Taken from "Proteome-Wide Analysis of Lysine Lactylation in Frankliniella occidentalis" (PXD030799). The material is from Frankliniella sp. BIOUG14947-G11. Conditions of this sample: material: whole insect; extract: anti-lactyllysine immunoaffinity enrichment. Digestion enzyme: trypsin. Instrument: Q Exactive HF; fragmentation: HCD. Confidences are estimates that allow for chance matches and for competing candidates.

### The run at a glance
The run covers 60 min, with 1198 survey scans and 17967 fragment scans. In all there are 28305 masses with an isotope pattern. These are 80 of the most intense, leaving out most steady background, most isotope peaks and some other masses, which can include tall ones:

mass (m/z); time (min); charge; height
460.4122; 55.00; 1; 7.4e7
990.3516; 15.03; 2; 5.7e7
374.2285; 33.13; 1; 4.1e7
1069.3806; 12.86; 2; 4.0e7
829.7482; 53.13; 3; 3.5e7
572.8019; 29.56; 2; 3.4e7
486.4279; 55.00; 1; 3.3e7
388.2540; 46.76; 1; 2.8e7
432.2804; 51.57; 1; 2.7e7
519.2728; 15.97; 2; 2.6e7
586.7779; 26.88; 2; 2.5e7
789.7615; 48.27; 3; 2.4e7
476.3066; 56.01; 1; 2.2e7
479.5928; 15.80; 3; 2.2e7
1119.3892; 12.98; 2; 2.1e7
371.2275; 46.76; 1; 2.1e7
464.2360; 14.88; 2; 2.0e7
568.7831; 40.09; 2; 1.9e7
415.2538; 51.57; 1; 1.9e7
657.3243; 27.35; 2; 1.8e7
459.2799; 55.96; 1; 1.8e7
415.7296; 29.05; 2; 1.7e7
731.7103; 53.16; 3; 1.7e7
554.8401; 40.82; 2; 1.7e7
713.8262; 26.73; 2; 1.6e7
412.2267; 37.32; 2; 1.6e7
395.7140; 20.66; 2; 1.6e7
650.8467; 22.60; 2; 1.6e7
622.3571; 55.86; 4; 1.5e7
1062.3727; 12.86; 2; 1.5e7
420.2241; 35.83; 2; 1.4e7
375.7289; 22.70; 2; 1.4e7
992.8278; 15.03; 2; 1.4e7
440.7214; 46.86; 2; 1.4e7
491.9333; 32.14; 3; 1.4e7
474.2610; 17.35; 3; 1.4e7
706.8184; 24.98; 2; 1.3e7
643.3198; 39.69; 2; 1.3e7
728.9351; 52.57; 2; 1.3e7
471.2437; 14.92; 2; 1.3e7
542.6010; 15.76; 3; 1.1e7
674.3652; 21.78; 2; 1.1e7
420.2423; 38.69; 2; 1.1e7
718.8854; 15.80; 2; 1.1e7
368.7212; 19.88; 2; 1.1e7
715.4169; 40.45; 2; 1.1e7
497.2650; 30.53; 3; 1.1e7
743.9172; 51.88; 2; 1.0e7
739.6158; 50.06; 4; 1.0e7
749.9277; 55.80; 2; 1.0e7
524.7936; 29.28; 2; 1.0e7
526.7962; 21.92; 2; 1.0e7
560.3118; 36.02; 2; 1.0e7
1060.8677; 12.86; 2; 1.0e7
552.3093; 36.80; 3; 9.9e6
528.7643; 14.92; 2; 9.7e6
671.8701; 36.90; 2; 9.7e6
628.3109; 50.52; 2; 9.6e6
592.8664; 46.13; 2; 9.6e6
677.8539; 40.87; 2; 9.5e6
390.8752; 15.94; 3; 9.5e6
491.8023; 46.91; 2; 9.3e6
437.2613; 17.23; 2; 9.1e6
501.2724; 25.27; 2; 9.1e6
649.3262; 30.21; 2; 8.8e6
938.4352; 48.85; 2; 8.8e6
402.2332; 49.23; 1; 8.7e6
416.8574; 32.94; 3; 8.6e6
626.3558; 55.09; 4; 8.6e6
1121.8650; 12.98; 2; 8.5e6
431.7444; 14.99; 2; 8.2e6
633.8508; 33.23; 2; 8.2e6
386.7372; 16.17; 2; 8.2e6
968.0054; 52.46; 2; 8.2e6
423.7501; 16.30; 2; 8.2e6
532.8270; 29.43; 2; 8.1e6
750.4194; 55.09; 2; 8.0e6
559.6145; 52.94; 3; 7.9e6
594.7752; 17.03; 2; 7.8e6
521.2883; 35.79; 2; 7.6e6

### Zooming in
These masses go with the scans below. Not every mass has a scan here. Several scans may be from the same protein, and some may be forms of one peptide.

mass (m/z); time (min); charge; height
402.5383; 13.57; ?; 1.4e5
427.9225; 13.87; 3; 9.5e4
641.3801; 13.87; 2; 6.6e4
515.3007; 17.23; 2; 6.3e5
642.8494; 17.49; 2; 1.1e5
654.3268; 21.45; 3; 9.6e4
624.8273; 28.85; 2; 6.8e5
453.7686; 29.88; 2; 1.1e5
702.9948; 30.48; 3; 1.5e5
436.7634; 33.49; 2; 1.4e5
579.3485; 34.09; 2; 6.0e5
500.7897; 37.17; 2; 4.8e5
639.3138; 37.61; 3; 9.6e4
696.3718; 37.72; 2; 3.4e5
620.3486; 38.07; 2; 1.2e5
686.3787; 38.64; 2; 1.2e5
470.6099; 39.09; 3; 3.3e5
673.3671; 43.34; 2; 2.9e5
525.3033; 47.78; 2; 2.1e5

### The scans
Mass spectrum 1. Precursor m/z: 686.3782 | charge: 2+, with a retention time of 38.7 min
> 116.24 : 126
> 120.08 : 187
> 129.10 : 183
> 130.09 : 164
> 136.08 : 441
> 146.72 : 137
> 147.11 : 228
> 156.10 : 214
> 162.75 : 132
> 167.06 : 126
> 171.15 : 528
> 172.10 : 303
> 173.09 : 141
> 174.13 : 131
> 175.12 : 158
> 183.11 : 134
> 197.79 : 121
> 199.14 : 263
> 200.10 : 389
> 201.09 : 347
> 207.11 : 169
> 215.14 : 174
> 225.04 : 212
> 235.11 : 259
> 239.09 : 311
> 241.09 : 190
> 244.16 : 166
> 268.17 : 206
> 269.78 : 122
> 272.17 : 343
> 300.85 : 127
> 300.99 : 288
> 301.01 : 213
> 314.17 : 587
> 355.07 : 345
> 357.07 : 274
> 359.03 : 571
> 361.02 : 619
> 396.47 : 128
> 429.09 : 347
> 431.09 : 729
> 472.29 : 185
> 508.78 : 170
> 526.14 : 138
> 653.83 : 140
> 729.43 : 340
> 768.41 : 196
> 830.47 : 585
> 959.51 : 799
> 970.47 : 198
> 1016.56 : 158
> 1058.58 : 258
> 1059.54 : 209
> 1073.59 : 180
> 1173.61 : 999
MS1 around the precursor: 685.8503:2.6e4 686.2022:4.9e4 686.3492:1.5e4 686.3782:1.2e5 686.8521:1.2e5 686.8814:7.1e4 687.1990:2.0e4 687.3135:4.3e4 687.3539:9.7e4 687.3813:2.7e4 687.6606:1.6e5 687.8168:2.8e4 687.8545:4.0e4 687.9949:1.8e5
Marked peaks: 175.12 -> y(1) +R, 272.17 -> y(2) +P, 472.29 -> y(4) +SL, 729.43 -> y(6) +GK(lac), 830.47 -> y(7) +T, 959.51 -> y(8) +E, 1058.58 -> y(9) +V, 1173.61 -> y(10) +D, 199.14 -> b(2) +VV, 314.17 -> b(3) +D, 970.47 -> b(9)-NH3, 171.15 -> a(2)
Potential peptides:
  VVDVETGK(lac)SLPR: fairly high, 90%

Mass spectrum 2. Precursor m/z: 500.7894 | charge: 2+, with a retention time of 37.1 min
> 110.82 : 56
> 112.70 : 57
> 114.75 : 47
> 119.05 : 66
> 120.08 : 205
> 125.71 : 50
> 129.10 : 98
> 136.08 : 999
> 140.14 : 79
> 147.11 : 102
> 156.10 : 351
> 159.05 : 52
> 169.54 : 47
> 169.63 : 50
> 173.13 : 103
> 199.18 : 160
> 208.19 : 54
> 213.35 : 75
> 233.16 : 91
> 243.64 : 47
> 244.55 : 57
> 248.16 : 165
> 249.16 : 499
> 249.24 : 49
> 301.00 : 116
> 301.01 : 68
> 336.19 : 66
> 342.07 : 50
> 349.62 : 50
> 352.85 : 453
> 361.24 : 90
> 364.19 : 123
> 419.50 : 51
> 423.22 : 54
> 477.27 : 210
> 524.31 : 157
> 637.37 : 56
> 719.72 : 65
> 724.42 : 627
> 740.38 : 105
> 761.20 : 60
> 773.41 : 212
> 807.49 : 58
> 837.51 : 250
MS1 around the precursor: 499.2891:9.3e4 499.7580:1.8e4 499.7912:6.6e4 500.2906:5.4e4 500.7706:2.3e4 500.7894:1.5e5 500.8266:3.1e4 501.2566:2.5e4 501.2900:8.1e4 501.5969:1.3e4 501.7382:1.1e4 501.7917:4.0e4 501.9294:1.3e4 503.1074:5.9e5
Marked peaks: 147.11 -> y(1) +K, 248.16 -> y(2) +T, 361.24 -> y(3) +L, 524.31 -> y(4) +Y, 724.42 -> y(5) +K(lac), 837.51 -> y(6) +L, 477.27 -> b(3) +YLK(lac), 129.10 -> y(1)-H2O, 249.16 -> a(2), 336.19 -> internal K(lac)Y-CO, 364.19 -> internal K(lac)Y, 136.08 -> immonium Y
Potential peptides:
  YLK(lac)YLTK: fairly high, 90%

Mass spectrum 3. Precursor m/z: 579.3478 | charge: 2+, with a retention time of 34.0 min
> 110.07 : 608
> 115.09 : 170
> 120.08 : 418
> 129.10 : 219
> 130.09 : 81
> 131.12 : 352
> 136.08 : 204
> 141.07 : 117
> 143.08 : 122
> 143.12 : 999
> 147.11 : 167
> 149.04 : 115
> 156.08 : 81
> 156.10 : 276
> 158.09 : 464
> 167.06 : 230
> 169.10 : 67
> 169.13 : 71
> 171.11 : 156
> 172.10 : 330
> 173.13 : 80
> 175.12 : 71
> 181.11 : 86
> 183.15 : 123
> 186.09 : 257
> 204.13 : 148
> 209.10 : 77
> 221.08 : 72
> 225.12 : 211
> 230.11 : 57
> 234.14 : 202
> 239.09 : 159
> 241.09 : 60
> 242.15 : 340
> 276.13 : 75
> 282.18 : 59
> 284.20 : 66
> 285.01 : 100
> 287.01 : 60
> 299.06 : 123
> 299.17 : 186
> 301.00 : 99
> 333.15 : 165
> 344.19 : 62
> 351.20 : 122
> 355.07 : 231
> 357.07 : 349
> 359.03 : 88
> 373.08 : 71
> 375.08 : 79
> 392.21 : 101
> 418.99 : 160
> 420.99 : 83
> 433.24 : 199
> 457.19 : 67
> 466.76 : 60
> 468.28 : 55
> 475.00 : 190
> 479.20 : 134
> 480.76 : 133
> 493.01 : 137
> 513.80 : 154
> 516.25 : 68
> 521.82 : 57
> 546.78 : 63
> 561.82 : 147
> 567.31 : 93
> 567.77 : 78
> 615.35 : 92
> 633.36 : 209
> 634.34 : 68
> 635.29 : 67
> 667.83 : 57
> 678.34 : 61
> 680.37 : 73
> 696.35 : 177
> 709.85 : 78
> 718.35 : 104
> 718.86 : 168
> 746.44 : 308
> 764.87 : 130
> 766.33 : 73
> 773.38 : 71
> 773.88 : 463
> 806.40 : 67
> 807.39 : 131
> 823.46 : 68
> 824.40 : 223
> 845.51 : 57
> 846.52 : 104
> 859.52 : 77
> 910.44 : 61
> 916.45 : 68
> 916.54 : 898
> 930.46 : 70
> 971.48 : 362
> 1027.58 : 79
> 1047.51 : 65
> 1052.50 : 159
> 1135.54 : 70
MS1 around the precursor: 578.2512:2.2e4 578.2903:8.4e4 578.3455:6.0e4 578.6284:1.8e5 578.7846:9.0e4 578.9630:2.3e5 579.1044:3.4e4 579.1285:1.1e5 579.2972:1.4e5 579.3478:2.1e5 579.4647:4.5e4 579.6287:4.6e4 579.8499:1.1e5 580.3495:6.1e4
Marked peaks: 147.11 -> y(1) +K, 234.14 -> y(2) +S, 433.24 -> y(4) +AQ, 633.36 -> y(5) +K(lac), 746.44 -> y(6) +L, 859.52 -> y(7) +L, 916.54 -> y(8) +G, 242.15 -> b(2) +LQ, 299.17 -> b(3) +G, 129.10 -> y(1)-H2O, 130.09 -> y(1)-NH3, 344.19 -> y(3)-H2O, 615.35 -> y(5)-H2O, 1027.58 -> y(9)-NH3, 513.80 -> y(9)-H2O++, 225.12 -> b(2)-NH3, 284.20 -> internal GLL
Potential peptides:
  LQGLLK(lac)AQSK: fairly high, 90%

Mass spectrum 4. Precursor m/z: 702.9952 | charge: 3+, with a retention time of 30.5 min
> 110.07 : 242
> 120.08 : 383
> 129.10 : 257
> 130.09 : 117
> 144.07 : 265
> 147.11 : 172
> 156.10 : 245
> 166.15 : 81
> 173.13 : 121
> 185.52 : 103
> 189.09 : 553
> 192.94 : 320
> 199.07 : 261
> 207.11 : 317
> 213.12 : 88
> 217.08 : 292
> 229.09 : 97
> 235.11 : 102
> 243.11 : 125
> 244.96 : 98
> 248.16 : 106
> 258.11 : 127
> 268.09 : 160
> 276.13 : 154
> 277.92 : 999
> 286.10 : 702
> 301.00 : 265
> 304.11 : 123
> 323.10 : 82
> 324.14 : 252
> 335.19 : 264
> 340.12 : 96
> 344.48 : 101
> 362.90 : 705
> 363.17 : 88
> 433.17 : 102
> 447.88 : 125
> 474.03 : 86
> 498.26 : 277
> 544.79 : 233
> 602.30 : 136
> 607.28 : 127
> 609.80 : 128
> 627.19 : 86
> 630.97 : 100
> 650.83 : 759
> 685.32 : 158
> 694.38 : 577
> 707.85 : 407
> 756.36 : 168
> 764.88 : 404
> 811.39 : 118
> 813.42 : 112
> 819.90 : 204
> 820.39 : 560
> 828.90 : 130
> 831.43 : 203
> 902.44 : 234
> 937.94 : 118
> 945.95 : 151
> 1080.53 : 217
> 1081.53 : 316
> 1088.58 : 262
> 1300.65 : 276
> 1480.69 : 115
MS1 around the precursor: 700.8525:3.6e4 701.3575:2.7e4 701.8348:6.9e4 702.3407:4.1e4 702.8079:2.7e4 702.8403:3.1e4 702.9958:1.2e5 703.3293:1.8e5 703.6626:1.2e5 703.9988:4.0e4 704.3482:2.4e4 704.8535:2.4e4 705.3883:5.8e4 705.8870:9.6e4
Marked peaks: 147.11 -> y(1) +K, 248.16 -> y(2) +T, 335.19 -> y(3) +S, 498.26 -> y(4) +Y, 694.38 -> y(6) +PV, 831.43 -> y(7) +H, 1088.58 -> y(9) +GK(lac), 544.79 -> y(9)++, 602.30 -> y(10)++ +D, 1300.65 -> y(11) +P, 650.83 -> y(11)++, 707.85 -> y(12)++ +N, 764.88 -> y(13)++ +N, 828.90 -> y(14)++ +Q, 902.44 -> y(15)++ +F, 945.95 -> y(16)++ +S, 630.97 -> y(16)+++, 217.08 -> b(2) +DT, 304.11 -> b(3) +S, 129.10 -> y(1)-H2O, 130.09 -> y(1)-NH3, 813.42 -> y(7)-H2O, 756.36 -> y(13)-NH3++, 819.90 -> y(14)-H2O++, 820.39 -> y(14)-NH3++, 199.07 -> b(2)-H2O, 286.10 -> b(3)-H2O, 433.17 -> b(4)-H2O, 189.09 -> a(2), 207.11 -> internal SF-CO, 229.09 -> internal NN, 235.11 -> internal SF, 243.11 -> internal QN, 276.13 -> internal FQ, 363.17 -> internal SFQ, 607.28 -> internal PDGK(lac)H, 110.07 -> immonium H, 120.08 -> immonium F
Potential peptides:
  DTSFQNNPDGK(lac)HPVYSTK: fairly high, 90%

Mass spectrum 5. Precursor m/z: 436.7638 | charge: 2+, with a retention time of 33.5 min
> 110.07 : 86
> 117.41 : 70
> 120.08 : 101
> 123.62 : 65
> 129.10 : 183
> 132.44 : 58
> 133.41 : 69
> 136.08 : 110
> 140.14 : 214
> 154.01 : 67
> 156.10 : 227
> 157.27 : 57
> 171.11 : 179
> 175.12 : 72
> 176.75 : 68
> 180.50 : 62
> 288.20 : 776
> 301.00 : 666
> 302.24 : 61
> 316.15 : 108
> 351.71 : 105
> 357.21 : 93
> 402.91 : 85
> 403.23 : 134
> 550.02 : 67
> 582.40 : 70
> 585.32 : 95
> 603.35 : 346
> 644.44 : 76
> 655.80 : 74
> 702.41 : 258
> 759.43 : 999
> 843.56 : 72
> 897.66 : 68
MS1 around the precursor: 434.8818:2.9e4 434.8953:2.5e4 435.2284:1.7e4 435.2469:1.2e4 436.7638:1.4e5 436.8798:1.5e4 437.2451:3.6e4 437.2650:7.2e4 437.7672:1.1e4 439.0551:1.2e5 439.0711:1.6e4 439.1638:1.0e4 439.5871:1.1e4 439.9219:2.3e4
Marked peaks: 175.12 -> y(1) +R, 288.20 -> y(2) +I, 403.23 -> y(3) +D, 603.35 -> y(4) +K(lac), 702.41 -> y(5) +V, 351.71 -> y(5)++, 759.43 -> y(6) +G, 171.11 -> b(2) +IG, 585.32 -> b(5) +VK(lac)D, 316.15 -> internal K(lac)D, 357.21 -> internal GVK(lac)
Potential peptides:
  IGVK(lac)DIR: fairly high, 90%

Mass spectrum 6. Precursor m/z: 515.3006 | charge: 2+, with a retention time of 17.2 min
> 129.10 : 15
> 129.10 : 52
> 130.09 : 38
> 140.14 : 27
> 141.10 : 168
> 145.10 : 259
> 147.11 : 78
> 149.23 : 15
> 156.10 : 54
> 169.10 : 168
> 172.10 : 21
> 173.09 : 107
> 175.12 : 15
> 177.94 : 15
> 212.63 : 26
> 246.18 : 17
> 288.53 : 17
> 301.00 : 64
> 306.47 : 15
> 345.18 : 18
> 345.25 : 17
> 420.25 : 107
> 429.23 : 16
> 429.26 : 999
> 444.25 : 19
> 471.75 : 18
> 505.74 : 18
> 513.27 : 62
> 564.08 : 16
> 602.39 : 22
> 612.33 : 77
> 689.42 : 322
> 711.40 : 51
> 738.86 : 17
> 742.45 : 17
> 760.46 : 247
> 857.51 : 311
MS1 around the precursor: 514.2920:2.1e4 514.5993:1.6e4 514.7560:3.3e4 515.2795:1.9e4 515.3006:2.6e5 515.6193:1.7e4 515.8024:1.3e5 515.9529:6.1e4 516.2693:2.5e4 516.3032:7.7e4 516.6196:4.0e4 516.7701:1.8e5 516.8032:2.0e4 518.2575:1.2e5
Marked peaks: 147.11 -> y(1) +K, 246.18 -> y(2) +V, 345.25 -> y(3) +V, 602.39 -> y(5) +GK(lac), 689.42 -> y(6) +S, 760.46 -> y(7) +A, 857.51 -> y(8) +P, 429.26 -> y(8)++, 173.09 -> b(2) +TA, 129.10 -> y(1)-H2O, 130.09 -> y(1)-NH3, 742.45 -> y(7)-H2O, 420.25 -> y(8)-H2O++, 145.10 -> a(2), 141.10 -> internal AP-CO, 169.10 -> internal AP, 345.18 -> internal SGK(lac), 444.25 -> internal SGK(lac)V, 513.27 -> internal PASGK(lac), 612.33 -> internal PASGK(lac)V
Potential peptides:
  TAPASGK(lac)VVK: fairly high, 90%

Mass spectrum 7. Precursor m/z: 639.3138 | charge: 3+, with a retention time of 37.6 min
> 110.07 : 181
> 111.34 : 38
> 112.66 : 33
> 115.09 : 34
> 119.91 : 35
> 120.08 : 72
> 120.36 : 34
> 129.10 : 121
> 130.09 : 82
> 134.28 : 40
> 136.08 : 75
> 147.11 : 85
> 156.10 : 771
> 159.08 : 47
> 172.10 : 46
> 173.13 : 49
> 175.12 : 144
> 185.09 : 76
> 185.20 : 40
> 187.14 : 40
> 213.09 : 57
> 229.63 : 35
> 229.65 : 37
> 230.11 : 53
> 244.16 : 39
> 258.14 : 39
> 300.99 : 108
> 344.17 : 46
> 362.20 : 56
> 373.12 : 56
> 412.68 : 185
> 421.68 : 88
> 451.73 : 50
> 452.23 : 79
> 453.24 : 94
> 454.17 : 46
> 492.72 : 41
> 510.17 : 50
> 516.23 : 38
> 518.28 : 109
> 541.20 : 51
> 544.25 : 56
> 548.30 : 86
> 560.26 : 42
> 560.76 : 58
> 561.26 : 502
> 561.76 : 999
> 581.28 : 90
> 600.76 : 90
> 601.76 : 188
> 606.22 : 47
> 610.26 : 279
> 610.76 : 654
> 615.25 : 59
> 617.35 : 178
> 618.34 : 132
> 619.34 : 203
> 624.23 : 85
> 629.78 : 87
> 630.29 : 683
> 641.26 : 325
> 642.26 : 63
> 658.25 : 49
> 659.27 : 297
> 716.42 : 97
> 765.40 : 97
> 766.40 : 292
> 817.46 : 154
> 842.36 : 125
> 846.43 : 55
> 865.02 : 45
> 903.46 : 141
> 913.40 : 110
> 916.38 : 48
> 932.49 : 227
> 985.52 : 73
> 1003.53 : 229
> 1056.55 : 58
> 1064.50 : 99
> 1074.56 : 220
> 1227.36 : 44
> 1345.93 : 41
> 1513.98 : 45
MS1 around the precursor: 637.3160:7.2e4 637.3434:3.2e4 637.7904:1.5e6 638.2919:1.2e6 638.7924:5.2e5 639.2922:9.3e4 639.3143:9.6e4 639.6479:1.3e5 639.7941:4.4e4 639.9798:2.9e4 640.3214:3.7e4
Marked peaks: 147.11 -> y(1) +K, 518.28 -> y(4) +EEI, 617.35 -> y(5) +V, 716.42 -> y(6) +V, 817.46 -> y(7) +T, 932.49 -> y(8) +D, 1003.53 -> y(9) +A, 1074.56 -> y(10) +A, 454.17 -> b(5), 541.20 -> b(6) +S, 842.36 -> b(8) +TK(lac), 421.68 -> b(8)++, 913.40 -> b(9) +A, 492.72 -> b(10)++ +A, 600.76 -> b(12)++ +DT, 129.10 -> y(1)-H2O, 130.09 -> y(1)-NH3, 985.52 -> y(9)-H2O, 1056.55 -> y(10)-H2O, 624.23 -> b(7)-H2O, 412.68 -> b(8)-H2O++, 110.07 -> immonium H
Potential peptides:
  HGDGSSTK(lac)AADTVVEEIK: fairly high, 90%

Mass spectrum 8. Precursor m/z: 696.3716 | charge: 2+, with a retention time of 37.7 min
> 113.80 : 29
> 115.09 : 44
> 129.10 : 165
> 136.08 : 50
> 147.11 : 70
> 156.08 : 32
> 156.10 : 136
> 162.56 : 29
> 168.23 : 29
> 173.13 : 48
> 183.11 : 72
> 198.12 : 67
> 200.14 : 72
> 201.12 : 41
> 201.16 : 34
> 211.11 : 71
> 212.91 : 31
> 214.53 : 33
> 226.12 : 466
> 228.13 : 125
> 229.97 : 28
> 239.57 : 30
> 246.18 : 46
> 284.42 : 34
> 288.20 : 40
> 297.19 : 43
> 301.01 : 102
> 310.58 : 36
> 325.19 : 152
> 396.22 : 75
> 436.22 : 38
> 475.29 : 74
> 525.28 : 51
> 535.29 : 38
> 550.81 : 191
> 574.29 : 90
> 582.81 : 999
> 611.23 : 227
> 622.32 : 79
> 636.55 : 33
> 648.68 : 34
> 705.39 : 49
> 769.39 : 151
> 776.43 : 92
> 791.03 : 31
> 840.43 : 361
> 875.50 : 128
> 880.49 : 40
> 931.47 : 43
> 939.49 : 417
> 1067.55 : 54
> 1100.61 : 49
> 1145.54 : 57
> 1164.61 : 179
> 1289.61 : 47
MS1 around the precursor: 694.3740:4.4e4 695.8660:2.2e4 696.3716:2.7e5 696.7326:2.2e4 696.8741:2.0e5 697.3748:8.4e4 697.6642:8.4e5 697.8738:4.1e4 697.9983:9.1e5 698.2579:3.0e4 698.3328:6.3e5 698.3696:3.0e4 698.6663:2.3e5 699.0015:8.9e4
Marked peaks: 147.11 -> y(1) +K, 475.29 -> y(3) +K(lac)Q, 622.32 -> y(4) +M(ox), 769.39 -> y(5) +F, 840.43 -> y(6) +A, 939.49 -> y(7) +V, 1067.55 -> y(8) +Q, 1164.61 -> y(9) +P, 582.81 -> y(9)++, 228.13 -> b(2) +LN, 325.19 -> b(3) +P, 129.10 -> y(1)-H2O, 705.39 -> y(5)-CH4SO, 776.43 -> y(6)-CH4SO, 875.50 -> y(7)-CH4SO, 1100.61 -> y(9)-CH4SO, 550.81 -> y(9)-CH4SO++, 574.29 -> y(9)-NH3++, 211.11 -> b(2)-NH3, 436.22 -> b(4)-NH3, 535.29 -> b(5)-NH3, 200.14 -> a(2), 297.19 -> a(3), 198.12 -> internal PQ-CO, 226.12 -> internal PQ, 396.22 -> internal PQVA
Potential peptides:
  LNPQVAFM(ox)K(lac)QK: fairly high, 90%

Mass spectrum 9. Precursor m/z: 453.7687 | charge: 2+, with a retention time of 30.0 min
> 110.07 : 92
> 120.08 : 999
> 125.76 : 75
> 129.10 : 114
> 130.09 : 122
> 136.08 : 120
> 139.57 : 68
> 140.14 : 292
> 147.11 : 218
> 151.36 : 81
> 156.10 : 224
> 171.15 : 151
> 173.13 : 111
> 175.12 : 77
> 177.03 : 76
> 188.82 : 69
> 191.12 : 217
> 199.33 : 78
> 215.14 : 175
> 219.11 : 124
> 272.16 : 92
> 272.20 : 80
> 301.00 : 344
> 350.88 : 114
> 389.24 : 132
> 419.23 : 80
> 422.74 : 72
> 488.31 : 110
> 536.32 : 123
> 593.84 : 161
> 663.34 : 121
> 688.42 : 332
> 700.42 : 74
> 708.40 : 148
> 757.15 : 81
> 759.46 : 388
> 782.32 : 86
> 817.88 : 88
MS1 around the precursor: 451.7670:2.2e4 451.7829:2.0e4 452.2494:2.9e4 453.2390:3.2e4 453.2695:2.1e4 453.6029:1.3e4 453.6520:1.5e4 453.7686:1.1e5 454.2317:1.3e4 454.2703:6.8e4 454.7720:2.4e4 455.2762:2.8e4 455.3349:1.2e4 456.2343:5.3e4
Marked peaks: 147.11 -> y(1) +K, 389.24 -> y(3) +IE, 488.31 -> y(4) +V, 688.42 -> y(5) +K(lac), 759.46 -> y(6) +A, 219.11 -> b(2) +FA, 419.23 -> b(3) +K(lac), 129.10 -> y(1)-H2O, 130.09 -> y(1)-NH3, 191.12 -> a(2), 272.16 -> internal AK(lac), 120.08 -> immonium F
Potential peptides:
  FAK(lac)VIEK: fairly high, 90%

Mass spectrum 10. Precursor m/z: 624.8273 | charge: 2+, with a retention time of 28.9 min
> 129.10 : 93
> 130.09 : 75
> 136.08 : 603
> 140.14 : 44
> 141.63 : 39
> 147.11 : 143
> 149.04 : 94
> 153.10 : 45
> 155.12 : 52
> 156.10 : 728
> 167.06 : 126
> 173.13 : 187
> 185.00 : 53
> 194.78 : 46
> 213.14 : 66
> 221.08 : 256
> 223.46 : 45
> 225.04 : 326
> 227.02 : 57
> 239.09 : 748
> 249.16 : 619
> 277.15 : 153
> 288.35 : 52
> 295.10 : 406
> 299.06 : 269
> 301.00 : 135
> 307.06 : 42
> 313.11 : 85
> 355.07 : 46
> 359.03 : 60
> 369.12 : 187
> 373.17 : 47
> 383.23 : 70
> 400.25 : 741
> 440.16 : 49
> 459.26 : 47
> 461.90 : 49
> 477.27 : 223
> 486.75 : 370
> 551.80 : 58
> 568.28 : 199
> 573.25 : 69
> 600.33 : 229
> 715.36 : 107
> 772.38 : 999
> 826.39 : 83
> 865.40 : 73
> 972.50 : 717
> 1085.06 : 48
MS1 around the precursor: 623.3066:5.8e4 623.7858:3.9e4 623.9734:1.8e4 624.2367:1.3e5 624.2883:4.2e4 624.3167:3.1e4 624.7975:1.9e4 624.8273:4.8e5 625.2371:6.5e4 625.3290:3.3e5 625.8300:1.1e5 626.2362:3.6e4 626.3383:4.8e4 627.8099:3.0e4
Marked peaks: 147.11 -> y(1) +K, 400.25 -> y(4) +PGV, 600.33 -> y(6) +AE, 715.36 -> y(7) +D, 772.38 -> y(8) +G, 972.50 -> y(9) +K(lac), 486.75 -> y(9)++, 568.28 -> y(10)++ +Y, 277.15 -> b(2) +LY, 477.27 -> b(3) +K(lac), 129.10 -> y(1)-H2O, 130.09 -> y(1)-NH3, 383.23 -> y(4)-NH3, 459.26 -> b(3)-H2O, 249.16 -> a(2), 373.17 -> internal K(lac)GD, 136.08 -> immonium Y
Potential peptides:
  LYK(lac)GDAEPGVK: fairly high, 90%

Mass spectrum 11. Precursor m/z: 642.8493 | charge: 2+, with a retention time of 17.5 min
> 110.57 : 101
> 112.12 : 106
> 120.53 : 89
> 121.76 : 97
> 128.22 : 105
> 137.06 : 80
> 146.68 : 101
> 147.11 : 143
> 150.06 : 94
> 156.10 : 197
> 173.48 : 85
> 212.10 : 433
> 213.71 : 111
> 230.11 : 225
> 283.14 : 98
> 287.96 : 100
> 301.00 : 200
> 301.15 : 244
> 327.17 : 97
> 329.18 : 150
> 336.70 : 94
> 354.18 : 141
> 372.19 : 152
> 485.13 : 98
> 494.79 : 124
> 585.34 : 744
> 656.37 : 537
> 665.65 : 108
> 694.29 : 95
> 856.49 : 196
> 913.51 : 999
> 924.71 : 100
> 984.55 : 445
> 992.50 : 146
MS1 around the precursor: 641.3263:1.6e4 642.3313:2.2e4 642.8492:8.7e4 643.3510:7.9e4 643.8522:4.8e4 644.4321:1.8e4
Marked peaks: 147.11 -> y(1) +K, 585.34 -> y(7), 656.37 -> y(8) +A, 856.49 -> y(9) +K(lac), 913.51 -> y(10) +G, 984.55 -> y(11) +A, 230.11 -> b(3) +GTA, 301.15 -> b(4) +A, 372.19 -> b(5) +A, 329.18 -> y(4)-NH3, 212.10 -> b(3)-H2O, 283.14 -> b(4)-H2O, 354.18 -> b(5)-H2O
Potential peptides:
  GTAAAGK(lac)APAAAAGK: fairly high, 90%

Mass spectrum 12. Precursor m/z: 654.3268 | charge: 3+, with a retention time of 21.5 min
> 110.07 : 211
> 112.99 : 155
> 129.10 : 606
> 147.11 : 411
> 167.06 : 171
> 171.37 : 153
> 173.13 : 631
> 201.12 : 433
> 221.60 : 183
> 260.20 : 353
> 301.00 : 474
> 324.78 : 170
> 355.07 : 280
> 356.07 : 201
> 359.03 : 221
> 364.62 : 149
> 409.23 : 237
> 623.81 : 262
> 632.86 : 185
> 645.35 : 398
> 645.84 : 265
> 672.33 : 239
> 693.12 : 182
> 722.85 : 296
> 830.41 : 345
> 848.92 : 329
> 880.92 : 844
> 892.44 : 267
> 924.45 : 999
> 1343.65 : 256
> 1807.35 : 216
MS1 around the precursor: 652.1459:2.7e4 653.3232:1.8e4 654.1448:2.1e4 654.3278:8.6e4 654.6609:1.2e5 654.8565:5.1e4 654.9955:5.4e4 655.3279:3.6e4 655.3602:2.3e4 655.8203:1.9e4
Marked peaks: 147.11 -> y(1) +K, 260.20 -> y(2) +L, 623.81 -> y(10)++, 1343.65 -> y(11) +P, 672.33 -> y(11)++, 722.85 -> y(12)++ +T, 830.41 -> y(14)++ +SQ, 880.92 -> y(15)++ +T, 924.45 -> y(16)++ +S, 201.12 -> b(2) +LS, 129.10 -> y(1)-H2O, 848.92 -> y(15)-CH4SO++, 892.44 -> y(16)-CH4SO++, 173.13 -> a(2), 110.07 -> immonium H
Potential peptides:
  LSTSQTPHGQTTK(lac)M(ox)DLK: low, 45%

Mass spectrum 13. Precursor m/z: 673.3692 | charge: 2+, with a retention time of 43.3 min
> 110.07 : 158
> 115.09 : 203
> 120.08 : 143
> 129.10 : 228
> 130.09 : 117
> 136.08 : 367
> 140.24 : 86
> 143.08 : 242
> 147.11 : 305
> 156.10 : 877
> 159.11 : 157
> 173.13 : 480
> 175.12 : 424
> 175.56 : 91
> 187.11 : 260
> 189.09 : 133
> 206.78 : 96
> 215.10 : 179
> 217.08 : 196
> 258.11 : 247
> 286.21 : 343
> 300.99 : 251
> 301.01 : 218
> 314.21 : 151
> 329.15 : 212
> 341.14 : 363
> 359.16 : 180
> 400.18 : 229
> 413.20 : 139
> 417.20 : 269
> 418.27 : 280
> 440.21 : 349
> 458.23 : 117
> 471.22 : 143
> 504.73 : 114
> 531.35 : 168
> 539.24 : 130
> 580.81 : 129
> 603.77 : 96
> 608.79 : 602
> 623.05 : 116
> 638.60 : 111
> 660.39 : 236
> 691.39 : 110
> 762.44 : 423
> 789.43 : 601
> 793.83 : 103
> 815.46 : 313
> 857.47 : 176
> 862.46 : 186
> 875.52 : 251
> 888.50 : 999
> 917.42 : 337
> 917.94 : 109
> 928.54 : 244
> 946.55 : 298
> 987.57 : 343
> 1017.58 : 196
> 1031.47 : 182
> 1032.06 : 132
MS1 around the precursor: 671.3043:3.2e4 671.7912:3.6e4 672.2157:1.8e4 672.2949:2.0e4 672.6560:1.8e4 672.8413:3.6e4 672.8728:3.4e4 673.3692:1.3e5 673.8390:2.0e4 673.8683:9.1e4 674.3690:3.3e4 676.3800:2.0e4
Marked peaks: 147.11 -> y(1) +K, 418.27 -> y(3) +K(lac)A, 531.35 -> y(4) +I, 660.39 -> y(5) +E, 789.43 -> y(6) +E, 888.50 -> y(7) +V, 987.57 -> y(8) +V, 143.08 -> b(2) +AA, 258.11 -> b(3) +D, 359.16 -> b(4) +T, 458.23 -> b(5) +V, 129.10 -> y(1)-H2O, 130.09 -> y(1)-NH3, 341.14 -> b(4)-H2O, 440.21 -> b(5)-H2O, 115.09 -> a(2)
Potential peptides:
  AADTVVEEIK(lac)AK: fairly high, 90%

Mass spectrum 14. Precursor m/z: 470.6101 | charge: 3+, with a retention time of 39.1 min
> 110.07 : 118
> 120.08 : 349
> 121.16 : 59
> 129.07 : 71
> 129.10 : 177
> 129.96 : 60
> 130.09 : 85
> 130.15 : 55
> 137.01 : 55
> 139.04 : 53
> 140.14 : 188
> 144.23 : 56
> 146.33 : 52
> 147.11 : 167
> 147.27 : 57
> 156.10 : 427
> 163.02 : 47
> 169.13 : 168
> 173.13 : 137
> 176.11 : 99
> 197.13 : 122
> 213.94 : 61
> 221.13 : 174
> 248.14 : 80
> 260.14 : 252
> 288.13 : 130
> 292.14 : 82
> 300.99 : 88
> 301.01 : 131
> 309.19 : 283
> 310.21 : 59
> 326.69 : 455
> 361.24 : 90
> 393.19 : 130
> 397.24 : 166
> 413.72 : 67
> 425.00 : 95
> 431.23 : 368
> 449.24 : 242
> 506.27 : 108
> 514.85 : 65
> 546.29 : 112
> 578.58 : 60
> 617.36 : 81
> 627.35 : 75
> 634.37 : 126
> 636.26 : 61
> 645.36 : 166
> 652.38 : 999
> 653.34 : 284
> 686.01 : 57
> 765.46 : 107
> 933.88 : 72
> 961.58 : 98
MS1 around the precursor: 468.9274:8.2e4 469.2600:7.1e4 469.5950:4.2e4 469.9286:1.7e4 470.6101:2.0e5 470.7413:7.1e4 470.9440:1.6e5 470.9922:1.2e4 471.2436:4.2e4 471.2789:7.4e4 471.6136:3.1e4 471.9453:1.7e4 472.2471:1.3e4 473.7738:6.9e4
Marked peaks: 147.11 -> y(1) +K, 361.24 -> y(3) +TL, 652.38 -> y(6) +PGH, 326.69 -> y(6)++, 765.46 -> y(7) +L, 961.58 -> y(9) +PV, 449.24 -> b(3) +FTK(lac), 546.29 -> b(4) +P, 645.36 -> b(5) +V, 129.10 -> y(1)-H2O, 130.09 -> y(1)-NH3, 634.37 -> y(6)-H2O, 431.23 -> b(3)-H2O, 627.35 -> b(5)-H2O, 221.13 -> a(2), 617.36 -> a(5), 169.13 -> internal PV-CO, 197.13 -> internal PV, 292.14 -> internal PGH, 310.21 -> internal PVL, 393.19 -> internal PGHT, 397.24 -> internal K(lac)PV, 506.27 -> internal PGHTL, 110.07 -> immonium H, 120.08 -> immonium F
Potential peptides:
  FTK(lac)PVLPGHTLK: medium, 70%

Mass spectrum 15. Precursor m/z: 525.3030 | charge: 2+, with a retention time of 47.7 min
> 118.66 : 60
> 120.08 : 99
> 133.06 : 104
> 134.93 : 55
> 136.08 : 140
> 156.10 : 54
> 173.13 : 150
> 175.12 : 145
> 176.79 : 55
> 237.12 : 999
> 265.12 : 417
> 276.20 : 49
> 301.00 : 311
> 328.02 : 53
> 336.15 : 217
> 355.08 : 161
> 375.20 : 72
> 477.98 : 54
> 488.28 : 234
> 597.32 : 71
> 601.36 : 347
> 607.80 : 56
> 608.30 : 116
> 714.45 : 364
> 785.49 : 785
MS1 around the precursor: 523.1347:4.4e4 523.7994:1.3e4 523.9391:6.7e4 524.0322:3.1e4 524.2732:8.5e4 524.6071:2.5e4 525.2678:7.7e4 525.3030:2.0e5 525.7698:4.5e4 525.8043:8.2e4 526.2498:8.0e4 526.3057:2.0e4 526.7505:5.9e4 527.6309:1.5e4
Marked peaks: 175.12 -> y(1) +R, 375.20 -> y(3) +AE, 488.28 -> y(4) +L, 601.36 -> y(5) +L, 714.45 -> y(6) +L, 785.49 -> y(7) +A, 265.12 -> b(2) +TY, 336.15 -> b(3) +A, 237.12 -> a(2), 136.08 -> immonium Y
Potential peptides:
  TYALLLAER: high, 99%

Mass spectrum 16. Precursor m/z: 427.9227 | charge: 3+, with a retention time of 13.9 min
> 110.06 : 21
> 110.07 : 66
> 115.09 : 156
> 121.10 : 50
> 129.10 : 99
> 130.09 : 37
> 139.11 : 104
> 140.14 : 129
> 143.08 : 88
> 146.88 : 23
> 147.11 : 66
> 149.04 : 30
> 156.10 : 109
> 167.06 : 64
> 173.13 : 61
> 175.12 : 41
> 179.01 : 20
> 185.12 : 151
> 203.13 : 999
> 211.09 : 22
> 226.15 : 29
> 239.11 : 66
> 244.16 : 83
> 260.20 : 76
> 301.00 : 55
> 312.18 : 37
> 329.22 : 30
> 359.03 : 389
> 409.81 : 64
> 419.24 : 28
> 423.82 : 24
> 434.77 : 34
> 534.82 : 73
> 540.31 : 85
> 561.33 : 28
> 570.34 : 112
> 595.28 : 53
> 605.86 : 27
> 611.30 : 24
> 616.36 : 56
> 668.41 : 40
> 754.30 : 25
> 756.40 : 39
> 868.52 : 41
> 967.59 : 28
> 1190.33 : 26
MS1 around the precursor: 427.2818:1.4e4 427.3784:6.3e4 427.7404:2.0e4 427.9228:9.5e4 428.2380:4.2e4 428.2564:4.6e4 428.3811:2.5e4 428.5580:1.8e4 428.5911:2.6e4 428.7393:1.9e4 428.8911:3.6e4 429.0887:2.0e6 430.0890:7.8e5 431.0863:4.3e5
Marked peaks: 147.11 -> y(1) +K, 244.16 -> y(2) +P, 540.31 -> y(5) +PAQ, 668.41 -> y(6) +K, 868.52 -> y(7) +K(lac), 434.77 -> y(7)++, 967.59 -> y(8) +V, 534.82 -> y(9)++ +T, 570.34 -> y(10)++ +A, 605.86 -> y(11)++ +A, 143.08 -> b(2) +AA, 129.10 -> y(1)-H2O, 130.09 -> y(1)-NH3, 226.15 -> y(2)-H2O, 561.33 -> y(10)-H2O++, 115.09 -> a(2)
Potential peptides:
  AAATVK(lac)KPAQPK: fairly high, 85%

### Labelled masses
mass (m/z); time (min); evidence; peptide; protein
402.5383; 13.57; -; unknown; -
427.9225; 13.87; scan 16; AAATVK(lac)KPAQPK; Large ribosomal subunit protein eL22 (A0A6J1T1Q7)
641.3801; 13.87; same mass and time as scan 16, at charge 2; AAATVK(lac)KPAQPK; Large ribosomal subunit protein eL22 (A0A6J1T1Q7)
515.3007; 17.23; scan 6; TAPASGK(lac)VVK; Peroxisomal multifunctional enzyme type 2 (A0A6J1T0A3)
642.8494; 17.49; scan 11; GTAAAGK(lac)APAAAAGK; Large ribosomal subunit protein eL22 (A0A6J1T1Q7)
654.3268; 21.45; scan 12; LSTSQTPHGQTTK(lac)M(ox)DLK (only a guess); carnitine O-palmitoyltransferase (A0A6J1RYJ7), if the peptide is right
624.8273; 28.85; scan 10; LYK(lac)GDAEPGVK; Peroxisomal multifunctional enzyme type 2 (A0A6J1T0A3)
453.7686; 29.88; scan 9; FAK(lac)VIEK; carnitine O-palmitoyltransferase (A0A6J1RYJ7)
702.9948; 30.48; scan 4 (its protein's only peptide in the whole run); DTSFQNNPDGK(lac)HPVYSTK; Inositol oxygenase (A0A6J1SQ11) (rests on one peptide)
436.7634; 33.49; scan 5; IGVK(lac)DIR; Luciferin 4-monooxygenase (A0A6J1SHL7)
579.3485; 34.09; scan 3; LQGLLK(lac)AQSK; Peroxisomal multifunctional enzyme type 2 (A0A6J1T0A3)
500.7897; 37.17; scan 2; YLK(lac)YLTK; Large ribosomal subunit protein eL22 (A0A6J1T1Q7)
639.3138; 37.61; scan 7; HGDGSSTK(lac)AADTVVEEIK; Peroxisomal multifunctional enzyme type 2 (A0A6J1T0A3)
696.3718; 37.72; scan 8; LNPQVAFM(ox)K(lac)QK; Peroxisomal multifunctional enzyme type 2 (A0A6J1T0A3)
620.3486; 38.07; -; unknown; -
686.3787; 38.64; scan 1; VVDVETGK(lac)SLPR; Luciferin 4-monooxygenase (A0A6J1SHL7)
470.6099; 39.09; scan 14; FTK(lac)PVLPGHTLK (uncertain); Peroxisomal multifunctional enzyme type 2 (A0A6J1T0A3), if the peptide is right
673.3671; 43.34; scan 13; AADTVVEEIK(lac)AK; Peroxisomal multifunctional enzyme type 2 (A0A6J1T0A3)
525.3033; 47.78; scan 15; TYALLLAER; Peroxisomal multifunctional enzyme type 2 (A0A6J1T0A3)

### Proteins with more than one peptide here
- Scans 1 and 5: 2 peptides of Luciferin 4-monooxygenase (LOC113208062, A0A6J1SHL7, Frankliniella occidentalis). These scans cover residues 328-334 and 373-384 of its 539 residues.
- Scans 2, 11 and 16: 3 peptides of Large ribosomal subunit protein eL22 (LOC113211375, A0A6J1T1Q7, Frankliniella occidentalis). These scans cover residues 19-33, 93-104 and 194-200 of its 241 residues.
- Scans 3, 6, 7, 8, 10, 13 and 15: 7 peptides of Peroxisomal multifunctional enzyme type 2 (LOC113212460, A0A6J1T0A3, Frankliniella occidentalis). These scans cover residues 24-32, 46-65, 305-314, 656-666, 686-696 and 709-718 of its 719 residues. Scan 14 may belong here too.